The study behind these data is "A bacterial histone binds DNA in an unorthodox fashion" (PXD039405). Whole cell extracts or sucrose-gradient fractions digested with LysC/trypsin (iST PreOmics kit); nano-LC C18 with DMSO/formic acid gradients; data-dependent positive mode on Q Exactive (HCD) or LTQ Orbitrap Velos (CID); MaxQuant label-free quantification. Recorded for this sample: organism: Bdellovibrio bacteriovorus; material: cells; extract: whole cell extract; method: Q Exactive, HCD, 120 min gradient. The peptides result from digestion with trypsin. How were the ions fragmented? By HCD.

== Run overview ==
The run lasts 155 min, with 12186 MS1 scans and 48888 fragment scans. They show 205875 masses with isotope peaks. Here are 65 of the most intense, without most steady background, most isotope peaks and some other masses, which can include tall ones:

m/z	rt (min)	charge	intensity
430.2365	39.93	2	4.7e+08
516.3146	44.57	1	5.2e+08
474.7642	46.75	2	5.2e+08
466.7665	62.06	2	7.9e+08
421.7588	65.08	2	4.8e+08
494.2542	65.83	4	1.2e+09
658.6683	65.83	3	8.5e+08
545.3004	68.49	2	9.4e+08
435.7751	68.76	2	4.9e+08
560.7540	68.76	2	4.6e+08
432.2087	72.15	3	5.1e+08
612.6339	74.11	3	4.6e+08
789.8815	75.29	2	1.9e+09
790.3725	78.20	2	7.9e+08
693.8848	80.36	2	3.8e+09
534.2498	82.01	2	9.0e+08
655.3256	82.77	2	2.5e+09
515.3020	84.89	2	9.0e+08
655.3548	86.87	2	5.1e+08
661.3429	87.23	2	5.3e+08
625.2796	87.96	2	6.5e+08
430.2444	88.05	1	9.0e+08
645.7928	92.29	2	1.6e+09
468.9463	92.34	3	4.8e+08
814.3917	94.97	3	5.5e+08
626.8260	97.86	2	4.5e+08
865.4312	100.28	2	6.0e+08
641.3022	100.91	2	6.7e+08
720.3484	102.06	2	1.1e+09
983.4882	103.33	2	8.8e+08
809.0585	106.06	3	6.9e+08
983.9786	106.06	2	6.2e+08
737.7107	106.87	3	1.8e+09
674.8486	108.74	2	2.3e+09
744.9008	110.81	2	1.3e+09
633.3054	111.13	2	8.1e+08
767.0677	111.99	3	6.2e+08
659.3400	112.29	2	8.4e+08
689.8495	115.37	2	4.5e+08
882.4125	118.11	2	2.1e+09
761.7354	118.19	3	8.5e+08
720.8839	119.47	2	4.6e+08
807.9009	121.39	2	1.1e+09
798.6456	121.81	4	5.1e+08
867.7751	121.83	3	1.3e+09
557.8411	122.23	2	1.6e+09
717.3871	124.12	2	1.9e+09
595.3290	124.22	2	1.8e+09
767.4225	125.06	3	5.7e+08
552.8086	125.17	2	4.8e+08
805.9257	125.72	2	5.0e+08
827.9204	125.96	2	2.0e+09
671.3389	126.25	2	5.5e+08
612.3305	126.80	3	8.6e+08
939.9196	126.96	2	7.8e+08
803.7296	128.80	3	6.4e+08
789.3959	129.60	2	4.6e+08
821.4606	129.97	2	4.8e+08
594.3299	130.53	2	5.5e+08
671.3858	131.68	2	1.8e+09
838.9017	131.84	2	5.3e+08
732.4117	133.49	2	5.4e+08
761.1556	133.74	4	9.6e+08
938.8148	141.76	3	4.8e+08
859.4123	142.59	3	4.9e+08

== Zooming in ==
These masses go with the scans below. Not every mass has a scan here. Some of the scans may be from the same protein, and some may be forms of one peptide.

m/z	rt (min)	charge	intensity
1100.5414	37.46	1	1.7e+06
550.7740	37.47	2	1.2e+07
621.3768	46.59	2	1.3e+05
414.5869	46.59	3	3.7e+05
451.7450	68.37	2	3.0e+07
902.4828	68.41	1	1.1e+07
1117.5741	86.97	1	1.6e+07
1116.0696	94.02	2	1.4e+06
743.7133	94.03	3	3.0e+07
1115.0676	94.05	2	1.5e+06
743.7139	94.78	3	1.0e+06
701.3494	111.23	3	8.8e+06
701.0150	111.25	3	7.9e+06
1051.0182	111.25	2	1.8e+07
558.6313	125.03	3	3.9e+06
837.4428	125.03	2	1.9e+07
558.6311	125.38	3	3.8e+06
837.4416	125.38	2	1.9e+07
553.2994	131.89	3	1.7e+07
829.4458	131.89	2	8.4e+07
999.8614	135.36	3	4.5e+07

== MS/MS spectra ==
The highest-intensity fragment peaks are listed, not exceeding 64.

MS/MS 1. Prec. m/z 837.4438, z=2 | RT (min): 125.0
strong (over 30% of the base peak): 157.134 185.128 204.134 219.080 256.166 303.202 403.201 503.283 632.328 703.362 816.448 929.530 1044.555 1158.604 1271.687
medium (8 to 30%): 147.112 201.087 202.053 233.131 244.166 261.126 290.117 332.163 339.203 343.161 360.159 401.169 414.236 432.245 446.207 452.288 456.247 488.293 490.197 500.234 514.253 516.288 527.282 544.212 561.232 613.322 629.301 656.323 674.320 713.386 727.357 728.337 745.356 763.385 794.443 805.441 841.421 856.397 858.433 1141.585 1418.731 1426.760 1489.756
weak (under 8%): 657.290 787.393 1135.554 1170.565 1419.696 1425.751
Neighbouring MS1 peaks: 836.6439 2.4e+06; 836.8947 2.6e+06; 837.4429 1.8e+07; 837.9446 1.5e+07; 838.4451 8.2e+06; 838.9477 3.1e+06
Candidate peptides:
1. AIAM(ox)INDIIAEAEVGK (high, 99%)
Ions assigned: y11 1158.604 | y8 816.448 | y7 703.362 | AM(ox) internal 219.080 | b4 403.201 | b3 256.166 | y12 1271.687 | b2 185.128 | y5 503.283 | a2 157.134 | y10 1044.555 | y2 204.134 | y3 303.202 | y9 929.530 | y6 632.328 | y4 432.245 | IAM(ox) internal 332.163 | IND internal 343.161 | M(ox)I-CO internal 233.131 | INDI internal 456.247 | b7 745.356 | p-CH4SO^2+ 805.441 | y14 1489.756 | AEAE internal 401.169 | M(ox)IND internal 490.197 | b8 858.433 | y11-NH3 1141.585 | y1 147.112 | b5 516.288 | M(ox)I internal 261.126 | AE internal 201.087 | y13 1418.731 | a5 488.293 | y4-H2O 414.236 | b4-CH4SO 339.203 | b8-NH3 841.421 | b8-CH4SO 794.443 | AM(ox)IN internal 446.207 | b5-CH4SO 452.288 | y14-CH4SO 1425.751

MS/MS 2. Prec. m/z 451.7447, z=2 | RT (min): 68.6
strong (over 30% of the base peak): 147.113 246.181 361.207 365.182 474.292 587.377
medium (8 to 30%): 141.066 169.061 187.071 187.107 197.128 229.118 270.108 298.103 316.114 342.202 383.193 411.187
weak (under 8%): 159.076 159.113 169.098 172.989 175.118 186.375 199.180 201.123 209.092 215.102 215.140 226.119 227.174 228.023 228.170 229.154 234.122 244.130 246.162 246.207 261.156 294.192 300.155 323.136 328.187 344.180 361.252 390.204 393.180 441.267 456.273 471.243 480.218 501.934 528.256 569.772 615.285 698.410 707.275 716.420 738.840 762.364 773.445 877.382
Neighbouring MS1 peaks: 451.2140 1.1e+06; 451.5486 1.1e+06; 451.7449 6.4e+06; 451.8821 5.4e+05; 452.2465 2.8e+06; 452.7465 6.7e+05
Candidate peptides:
1. EGEIIDVK (high, 99%)
Ions assigned: y2 246.181 | y4 474.292 | y3 361.207 | y1 147.113 | y5 587.377 | b2-H2O 169.061 | b3-H2O 298.103 | IID internal 342.202 | b2 187.071 | ID internal 229.118 | DV-CO internal 187.107 | b4-H2O 411.187 | b3 316.114 | y2-H2O 228.170 | y7 773.445 | y6 716.420 | a2 159.076 | ID-CO internal 201.123 | II-CO internal 199.180 | II internal 227.174 | y6-H2O 698.410 | GEI internal 300.155 | y5^2+ 294.192 | EIID internal 471.243 | IDV internal 328.187 | y2-NH3 229.154 | IIDV internal 441.267 | DV internal 215.102 | y3-NH3 344.180

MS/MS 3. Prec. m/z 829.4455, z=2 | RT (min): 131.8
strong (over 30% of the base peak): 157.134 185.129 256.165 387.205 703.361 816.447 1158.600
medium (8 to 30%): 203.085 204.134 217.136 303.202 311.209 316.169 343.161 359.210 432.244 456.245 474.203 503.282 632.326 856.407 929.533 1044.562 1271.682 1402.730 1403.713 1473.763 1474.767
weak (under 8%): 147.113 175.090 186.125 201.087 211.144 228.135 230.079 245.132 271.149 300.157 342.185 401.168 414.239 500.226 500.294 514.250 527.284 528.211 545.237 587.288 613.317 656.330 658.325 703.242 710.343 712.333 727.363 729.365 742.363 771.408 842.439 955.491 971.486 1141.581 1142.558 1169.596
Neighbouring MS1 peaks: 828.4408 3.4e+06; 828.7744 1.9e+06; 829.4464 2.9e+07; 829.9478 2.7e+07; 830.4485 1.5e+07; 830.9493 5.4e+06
Compared with scan 1, this peptide measures about 16.00 Da lighter. The peaks in common include that scan's y5, y6, y7, y8, y9, y10, y11 and y12. Moved by the same mass: scan 1's b4 to 387.205, b5 to 500.294, b7 to 729.365, b8 to 842.439, y13 to 1402.730.
Candidate peptides:
1. AIAMINDIIAEAEVGK (high, 99%)
Ions assigned: b3 256.165 | y11 1158.600 | b2 185.129 | y8 816.447 | a2 157.134 | y7 703.361 | b4 387.205 | y12 1271.682 | IND internal 343.161 | y5 503.282 | y3 303.202 | y10 1044.562 | y2 204.134 | y9 929.533 | a4 359.210 | AM internal 203.085 | y6 632.326 | MI-CO internal 217.136 | INDI internal 456.245 | IAM internal 316.169 | y14 M+1 1474.767 | y4 432.244 | y14 1473.763 | y13 1402.730 | MIND internal 474.203 | AM-CO internal 175.090 | b8 842.439 | b5 500.294 | AEAE internal 401.168 | b7 729.365 | y11-NH3 1141.581 | MI internal 245.132 | AE internal 201.087 | y4-H2O 414.239 | b7-NH3 712.333 | AEV internal 300.157 | y2-H2O 186.125 | IN internal 228.135 | ND internal 230.079 | y1 147.113

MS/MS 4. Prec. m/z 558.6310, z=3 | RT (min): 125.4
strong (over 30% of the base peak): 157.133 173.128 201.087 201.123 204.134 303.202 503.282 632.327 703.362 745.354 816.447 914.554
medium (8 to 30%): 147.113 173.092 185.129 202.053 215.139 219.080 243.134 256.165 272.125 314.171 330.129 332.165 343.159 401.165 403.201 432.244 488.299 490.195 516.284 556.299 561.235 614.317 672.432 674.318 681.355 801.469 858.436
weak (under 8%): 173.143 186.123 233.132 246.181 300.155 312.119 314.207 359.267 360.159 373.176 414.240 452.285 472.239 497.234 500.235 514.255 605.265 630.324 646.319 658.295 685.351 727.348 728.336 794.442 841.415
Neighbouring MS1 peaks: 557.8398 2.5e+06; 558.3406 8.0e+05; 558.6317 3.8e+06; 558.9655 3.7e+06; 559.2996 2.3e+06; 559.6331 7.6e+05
The same neutral mass as scan 1, in a different charge state and at about the same time. The peaks in common include scan 1's y1, y2, y3, y4, y5, y6, y7 and y8.
Candidate peptides:
1. AIAM(ox)INDIIAEAEVGK (high, 99%)
Ions assigned: y7 703.362 | b7 745.354 | y8 816.447 | y3 303.202 | a2 157.133 | y5 503.282 | y6 632.327 | AE internal 201.087 | y2 204.134 | b2 185.129 | AEAE internal 401.165 | b4 403.201 | AM(ox) internal 219.080 | b5 516.284 | b3 256.165 | IAE internal 314.171 | b8 858.436 | M(ox)IND internal 490.195 | AEA internal 272.125 | y4 432.244 | IAM(ox) internal 332.165 | IND internal 343.159 | AE-CO internal 173.092 | EAE internal 330.129 | y1 147.113 | y6-H2O 614.317 | b7-CH4SO 681.355 | AEV internal 300.155 | b8-CH4SO 794.442 | b6 630.324 | y2-H2O 186.123 | b8-NH3 841.415 | b7-H2O 727.348 | b5-CH4SO 452.285 | EAE-H2O internal 312.119 | y7-H2O 685.351
Probably mixed in: TVLEIAELVK (2+), giving b2 201.123 | y2 246.181 | b3 314.207 | y3 359.267 | y6 672.432 | y7 801.469 | y8 914.554

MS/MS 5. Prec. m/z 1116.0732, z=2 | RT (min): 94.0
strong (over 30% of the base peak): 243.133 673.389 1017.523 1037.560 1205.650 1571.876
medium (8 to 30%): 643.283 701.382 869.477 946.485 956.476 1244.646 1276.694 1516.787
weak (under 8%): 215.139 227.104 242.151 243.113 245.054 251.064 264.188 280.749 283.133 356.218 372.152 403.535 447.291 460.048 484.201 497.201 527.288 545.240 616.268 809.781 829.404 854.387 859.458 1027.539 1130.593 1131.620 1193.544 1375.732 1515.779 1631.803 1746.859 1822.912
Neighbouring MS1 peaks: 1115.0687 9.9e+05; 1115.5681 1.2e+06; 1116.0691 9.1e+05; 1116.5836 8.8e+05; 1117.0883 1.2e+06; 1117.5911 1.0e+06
Candidate peptides:
1. IEIQDDGTINIASADPEATKK with an M+2 precursor (high, 98%)
Ions assigned: y6 673.389 | y10 1017.523 | b2 243.133 | y12 1244.646 | y9 946.485 | y15 M+1 1516.787 | b8-H2O 854.387 | y11 1130.593 | y4 447.291 | y8 859.458 | y15 1515.779 | a2 215.139 | b3 356.218

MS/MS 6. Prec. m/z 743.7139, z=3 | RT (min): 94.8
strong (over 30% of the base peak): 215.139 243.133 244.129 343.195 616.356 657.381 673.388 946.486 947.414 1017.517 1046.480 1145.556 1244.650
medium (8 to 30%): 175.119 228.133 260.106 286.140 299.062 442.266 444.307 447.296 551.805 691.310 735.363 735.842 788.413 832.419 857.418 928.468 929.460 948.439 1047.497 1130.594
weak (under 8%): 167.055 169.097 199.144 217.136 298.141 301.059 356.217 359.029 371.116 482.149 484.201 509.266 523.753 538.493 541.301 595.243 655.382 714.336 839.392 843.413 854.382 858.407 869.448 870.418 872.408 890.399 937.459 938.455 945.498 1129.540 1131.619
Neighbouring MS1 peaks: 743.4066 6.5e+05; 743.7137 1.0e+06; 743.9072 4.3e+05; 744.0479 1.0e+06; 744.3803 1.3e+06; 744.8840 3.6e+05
Candidate peptides:
1. IEIQDDGTINIASADPEATKK (high, 99%)
Ions assigned: y6 673.388 | b2 243.133 | y10 1017.517 | y9 946.486 | y12 1244.650 | a2 215.139 | y9-NH3 929.460 | y4 447.296 | y9-H2O 928.468 | y11 1130.594 | IN internal 228.133 | y7 788.413 | y6-H2O 655.382 | b6 714.336 | b8 872.408 | y18^2+ 937.459 | PEA internal 298.141 | b8-H2O 854.382 | b3 356.217 | y10^2+ 509.266
Probably mixed in: SGVVVVGAQWGDEGK (2+), giving b3 244.129 | b4 343.195 | b5 442.266 | y6 691.310 | y8 890.399 | y11 1145.556

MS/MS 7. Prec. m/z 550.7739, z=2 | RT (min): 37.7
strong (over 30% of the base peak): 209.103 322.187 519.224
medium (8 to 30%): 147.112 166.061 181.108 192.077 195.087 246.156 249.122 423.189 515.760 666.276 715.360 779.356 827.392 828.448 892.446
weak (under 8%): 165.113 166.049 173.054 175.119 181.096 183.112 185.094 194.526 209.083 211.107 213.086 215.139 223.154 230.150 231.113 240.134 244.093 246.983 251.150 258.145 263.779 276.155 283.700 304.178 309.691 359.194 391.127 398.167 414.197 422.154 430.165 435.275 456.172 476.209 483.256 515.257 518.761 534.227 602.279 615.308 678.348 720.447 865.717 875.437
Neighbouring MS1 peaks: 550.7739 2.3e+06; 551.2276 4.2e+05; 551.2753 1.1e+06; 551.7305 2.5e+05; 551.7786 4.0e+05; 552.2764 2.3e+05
Candidate peptides:
1. AHILNEM(ox)EK (high, 99%)
Ions assigned: b2 209.103 | b3 322.187 | y7-CH4SO 828.448 | a2 181.108 | y6-CH4SO 715.360 | y7 892.446 | y6 779.356 | y3 423.189 | y1 147.112 | y5 666.276 | HI-CO internal 223.154 | y3-CH4SO 359.194 | y8^2+ 515.257 | y5-CH4SO 602.279 | y8-CH4SO^2+ 483.256 | y2-H2O 258.145 | HI internal 251.150 | y2 276.155 | NEM(ox) internal 391.127 | NE internal 244.093 | b6 678.348 | b4 435.275 | y4-H2O 534.227 | b3-H2O 304.178

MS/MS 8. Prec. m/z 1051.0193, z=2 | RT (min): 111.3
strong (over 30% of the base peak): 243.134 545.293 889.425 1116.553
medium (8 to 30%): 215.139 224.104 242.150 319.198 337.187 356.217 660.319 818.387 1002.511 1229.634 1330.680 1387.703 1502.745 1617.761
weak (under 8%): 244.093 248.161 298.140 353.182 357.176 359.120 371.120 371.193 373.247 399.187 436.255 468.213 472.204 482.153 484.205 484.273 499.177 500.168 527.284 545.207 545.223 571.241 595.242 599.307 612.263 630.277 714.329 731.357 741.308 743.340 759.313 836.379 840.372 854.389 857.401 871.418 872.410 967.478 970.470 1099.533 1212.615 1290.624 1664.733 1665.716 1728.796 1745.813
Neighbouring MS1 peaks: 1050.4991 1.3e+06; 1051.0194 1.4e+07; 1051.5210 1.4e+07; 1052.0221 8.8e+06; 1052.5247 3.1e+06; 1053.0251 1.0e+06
Relative to scan 6, this peptide measures about 128.10 Da lighter. The peaks in common include scan 6's b2, b3, b6 and b8. Shifted by that mass: that scan's y4 to 319.198 (y3 here), y6 to 545.293 (y5 here), y7 to 660.319 (y6 here), y9 to 818.387 (y8 here), y10 to 889.425 (y9 here).
Candidate peptides:
1. IEIQDDGTINIASADPEATK (high, 99%)
Ions assigned: y5 545.293 | b2 243.134 | y9 889.425 | y11 1116.553 | y8 818.387 | y16 1617.761 | y12 1229.634 | y14 1387.703 | y6 660.319 | y15 1502.745 | y10 1002.511 | a2 215.139 | y3 319.198 | y13 1330.680 | b3 356.217 | IQ internal 242.150 | b8-H2O 854.389 | y7 731.357 | y5-H2O 527.284 | IQD internal 357.176 | IQDD internal 472.204 | y2 248.161 | b10 1099.533 | QD internal 244.093 | y17-NH3 1728.796 | b8 872.410 | y17 1745.813 | b11 1212.615 | PEA internal 298.140 | QDD internal 359.120 | PEAT internal 399.187 | EIQ-H2O internal 353.182 | b5 599.307 | b9-H2O 967.478 | EIQ internal 371.193 | b4 484.273 | b6 714.329 | y9-H2O 871.418

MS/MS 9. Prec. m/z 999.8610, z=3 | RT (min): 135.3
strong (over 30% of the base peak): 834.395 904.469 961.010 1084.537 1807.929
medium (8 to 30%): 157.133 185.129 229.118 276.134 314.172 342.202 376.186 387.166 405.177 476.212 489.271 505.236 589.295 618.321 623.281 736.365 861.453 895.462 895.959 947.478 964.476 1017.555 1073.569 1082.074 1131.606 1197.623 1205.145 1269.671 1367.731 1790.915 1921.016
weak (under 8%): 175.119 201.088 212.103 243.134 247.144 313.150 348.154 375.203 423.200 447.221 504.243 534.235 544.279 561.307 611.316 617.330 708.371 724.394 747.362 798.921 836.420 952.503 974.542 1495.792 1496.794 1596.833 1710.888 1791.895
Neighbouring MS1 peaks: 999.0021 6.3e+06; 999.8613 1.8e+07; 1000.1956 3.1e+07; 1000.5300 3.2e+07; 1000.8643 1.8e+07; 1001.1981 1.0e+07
Candidate peptides:
1. IAEFGAFVEILPNTQGLLHISEISNER (high, 99%)
Ions assigned: y16^2+ 904.469 | y16 1807.929 | y9 1084.537 | y7 834.395 | y17^2+ 961.010 | y8 947.478 | y10 1197.623 | b2 185.129 | y12 1367.731 | b3 314.172 | FGA internal 276.134 | y19^2+ 1082.074 | y5 618.321 | y16-NH3^2+ 895.959 | y4 505.236 | FVE internal 376.186 | VEI internal 342.202 | y20^2+ 1131.606 | y21^2+ 1205.145 | AEFG internal 405.177 | a2 157.133 | FVEI internal 489.271 | y18^2+ 1017.555 | VE internal 229.118 | b6 589.295 | y16-H2O^2+ 895.462 | y16-NH3 1790.915 | b7 736.365 | y17 1921.016 | b9 964.476 | y17-NH3^2+ 952.503 | AE internal 201.088 | y1 175.119 | a6 561.307 | y13 M+1 1496.794 | y13 1495.792 | y14 1596.833 | PNTQGL internal 611.316 | a7 708.371 | EI internal 243.134 | PN internal 212.103 | FV internal 247.144 | PNT internal 313.150 | y6 747.362 | AEF internal 348.154 | y15 1710.888 | FGAF internal 423.200 | AFVE internal 447.221 | GAFV internal 375.203 | y14^2+ 798.921

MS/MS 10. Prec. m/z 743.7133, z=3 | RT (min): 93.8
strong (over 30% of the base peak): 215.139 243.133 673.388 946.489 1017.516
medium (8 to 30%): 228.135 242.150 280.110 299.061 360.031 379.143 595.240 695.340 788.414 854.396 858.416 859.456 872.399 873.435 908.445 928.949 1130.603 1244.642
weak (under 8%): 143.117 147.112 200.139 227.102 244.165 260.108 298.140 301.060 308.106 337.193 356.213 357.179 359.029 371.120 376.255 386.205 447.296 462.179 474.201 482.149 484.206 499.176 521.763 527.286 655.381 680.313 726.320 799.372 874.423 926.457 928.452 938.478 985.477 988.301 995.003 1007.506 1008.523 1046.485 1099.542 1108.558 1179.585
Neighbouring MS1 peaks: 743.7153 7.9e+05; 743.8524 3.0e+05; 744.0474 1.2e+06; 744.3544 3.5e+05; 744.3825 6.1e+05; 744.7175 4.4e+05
Same precursor as scan 6. Shared peaks include that scan's b8, y4, y6, y7, y9, y10, y11 and y12.
Candidate peptides:
1. IEIQDDGTINIASADPEATKK (high, 99%)
Ions assigned: y6 673.388 | b2 243.133 | y10 1017.516 | a2 215.139 | y9 946.489 | y12 1244.642 | IN internal 228.135 | y17^2+ 873.435 | y8 859.456 | b8-H2O 854.396 | y11 1130.603 | y18-NH3^2+ 928.949 | IQ internal 242.150 | y7 788.414 | b8 872.399 | y4 447.296 | IN-CO internal 200.139 | b9 985.477 | b10 1099.542 | y3 376.255 | y6-H2O 655.381 | y1 147.112 | PEATK internal 527.286 | PEA internal 298.140 | y6^2+ 337.193 | IQD internal 357.179 | y18-H2O^2+ 928.452 | b3 356.213 | PE internal 227.102 | y7-NH3^2+ 386.205

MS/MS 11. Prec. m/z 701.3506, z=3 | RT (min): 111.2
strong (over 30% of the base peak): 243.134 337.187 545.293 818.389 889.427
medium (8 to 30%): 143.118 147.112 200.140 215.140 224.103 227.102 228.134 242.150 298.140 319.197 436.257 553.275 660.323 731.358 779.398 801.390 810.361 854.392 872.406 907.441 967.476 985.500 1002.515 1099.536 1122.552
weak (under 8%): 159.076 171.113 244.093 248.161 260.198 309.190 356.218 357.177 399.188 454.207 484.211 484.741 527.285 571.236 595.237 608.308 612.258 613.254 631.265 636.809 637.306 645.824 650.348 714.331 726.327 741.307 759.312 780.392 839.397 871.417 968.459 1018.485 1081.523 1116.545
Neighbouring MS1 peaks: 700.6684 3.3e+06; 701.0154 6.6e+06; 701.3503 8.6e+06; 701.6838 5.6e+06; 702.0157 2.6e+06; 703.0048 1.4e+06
Candidate peptides:
1. IEIQDDGTINIASADPEATK with an M+1 precursor (high, 99%)
Ions assigned: y5 545.293 | y9 889.427 | y8 818.389 | b2 243.134 | b8 872.406 | b8-H2O 854.392 | IN internal 228.134 | y7 731.358 | a2 215.140 | IN-CO internal 200.140 | y3 319.197 | b10 1099.536 | b9-H2O 967.476 | y6 660.323 | PEA internal 298.140 | b9 985.500 | y1 147.112 | PE internal 227.102 | y10 1002.515 | IQ internal 242.150 | b3 356.218 | QD internal 244.093 | y7-H2O^2+ 357.177 | b9-NH3 968.459 | y11 1116.545 | b6 714.331 | y9-H2O 871.417 | GT internal 159.076 | y5-H2O 527.285 | b10-H2O 1081.523 | y2 248.161 | PEAT internal 399.188

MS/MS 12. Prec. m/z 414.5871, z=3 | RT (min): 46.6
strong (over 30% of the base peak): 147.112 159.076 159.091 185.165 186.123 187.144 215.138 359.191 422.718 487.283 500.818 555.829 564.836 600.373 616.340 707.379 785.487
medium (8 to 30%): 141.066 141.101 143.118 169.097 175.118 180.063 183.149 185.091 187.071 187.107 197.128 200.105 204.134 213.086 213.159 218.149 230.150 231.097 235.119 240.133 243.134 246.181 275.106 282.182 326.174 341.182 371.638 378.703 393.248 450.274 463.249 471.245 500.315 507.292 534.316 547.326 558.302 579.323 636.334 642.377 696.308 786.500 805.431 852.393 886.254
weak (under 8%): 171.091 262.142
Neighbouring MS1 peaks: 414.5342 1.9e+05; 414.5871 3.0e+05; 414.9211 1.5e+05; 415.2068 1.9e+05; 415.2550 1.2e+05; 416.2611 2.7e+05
Candidate peptides:
1. IETIK(cam)IKPDK (fairly high, 90%)
Ions assigned: y1 147.112 | y3 359.191 | a2 215.138 | y6 785.487 | y9^2+ 564.836 | y4 487.283 | y5 600.373 | y9-H2O^2+ 555.829 | y8^2+ 500.315 | y6^2+ 393.248 | b5 642.377 | y3-H2O 341.182 | b2 243.134 | b3-H2O 326.174 | y2 262.142 | y3-H2O^2+ 171.091

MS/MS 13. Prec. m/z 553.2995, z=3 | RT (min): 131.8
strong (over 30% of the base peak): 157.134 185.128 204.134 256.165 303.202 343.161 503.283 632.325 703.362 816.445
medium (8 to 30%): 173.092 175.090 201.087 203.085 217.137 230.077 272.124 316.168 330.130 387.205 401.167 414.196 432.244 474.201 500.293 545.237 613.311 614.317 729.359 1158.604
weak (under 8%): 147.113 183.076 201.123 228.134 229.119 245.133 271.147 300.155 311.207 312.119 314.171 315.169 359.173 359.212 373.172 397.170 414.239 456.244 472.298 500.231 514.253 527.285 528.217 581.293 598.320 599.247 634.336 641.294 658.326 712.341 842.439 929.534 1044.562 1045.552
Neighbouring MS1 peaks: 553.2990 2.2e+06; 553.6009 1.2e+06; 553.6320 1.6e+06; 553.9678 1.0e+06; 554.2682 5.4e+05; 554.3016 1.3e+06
Same neutral mass as scan 3, in a different charge state and at about the same time. The peaks in common include scan 3's y4, y5, y6, y7, y8, y9, y10 and y11.
Candidate peptides:
1. AIAMINDIIAEAEVGK (high, 99%)
Ions assigned: y7 703.362 | a2 157.134 | y8 816.445 | b2 185.128 | b3 256.165 | y6 632.325 | y3 303.202 | y5 503.283 | y2 204.134 | IND internal 343.161 | b7 729.359 | b4 387.205 | AEAE internal 401.167 | AE internal 201.087 | AM internal 203.085 | MIND internal 474.201 | AEA internal 272.124 | y6-H2O 614.317 | b5 500.293 | y4 432.244 | EAE internal 330.130 | IAM internal 316.168 | ND internal 230.077 | y11 1158.604 | AE-CO internal 173.092 | MI-CO internal 217.137 | AM-CO internal 175.090 | y10 1044.562 | y1 147.113 | a4 359.212 | MI internal 245.133 | y4-H2O 414.239 | AEV internal 300.155 | y9 929.534 | INDI internal 456.244 | b8 842.439 | DI-CO internal 201.123 | IAE internal 314.171 | a5 472.298 | EAE-H2O internal 312.119 | IN internal 228.134 | AE-H2O internal 183.076 | DI internal 229.119 | MIN internal 359.173

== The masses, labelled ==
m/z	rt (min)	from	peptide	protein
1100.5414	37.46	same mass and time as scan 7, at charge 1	AHILNEM(ox)EK	pnp
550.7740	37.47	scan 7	AHILNEM(ox)EK	pnp
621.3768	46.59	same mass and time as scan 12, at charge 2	IETIK(cam)IKPDK	pnp
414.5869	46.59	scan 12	IETIK(cam)IKPDK	pnp
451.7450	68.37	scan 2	EGEIIDVK	pnp
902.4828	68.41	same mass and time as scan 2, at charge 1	EGEIIDVK	pnp
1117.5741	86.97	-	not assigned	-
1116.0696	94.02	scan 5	IEIQDDGTINIASADPEATKK with an M+2 precursor	pnp
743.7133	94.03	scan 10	IEIQDDGTINIASADPEATKK	pnp
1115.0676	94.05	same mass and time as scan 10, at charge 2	IEIQDDGTINIASADPEATKK	pnp
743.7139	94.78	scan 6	IEIQDDGTINIASADPEATKK	pnp
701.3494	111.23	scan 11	IEIQDDGTINIASADPEATK with an M+1 precursor	pnp
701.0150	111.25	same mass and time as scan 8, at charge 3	IEIQDDGTINIASADPEATK	pnp
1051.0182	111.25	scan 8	IEIQDDGTINIASADPEATK	pnp
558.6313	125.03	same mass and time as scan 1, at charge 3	AIAM(ox)INDIIAEAEVGK	pnp
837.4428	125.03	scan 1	AIAM(ox)INDIIAEAEVGK	pnp
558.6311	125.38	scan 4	AIAM(ox)INDIIAEAEVGK	pnp
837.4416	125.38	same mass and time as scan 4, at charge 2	AIAM(ox)INDIIAEAEVGK	pnp
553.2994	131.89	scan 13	AIAMINDIIAEAEVGK	pnp
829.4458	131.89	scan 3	AIAMINDIIAEAEVGK	pnp
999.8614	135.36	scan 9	IAEFGAFVEILPNTQGLLHISEISNER	pnp

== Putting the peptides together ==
- Scans 1, 2, 3, 4, 5, 6, 7, 8, 9, 10, 11, 12 and 13: 7 peptides of Polyribonucleotide nucleotidyltransferase (pnp, Q6MMS2). These scans cover residues 534-542, 558-567, 590-626, 635-661 and 671-678 of its 697 residues.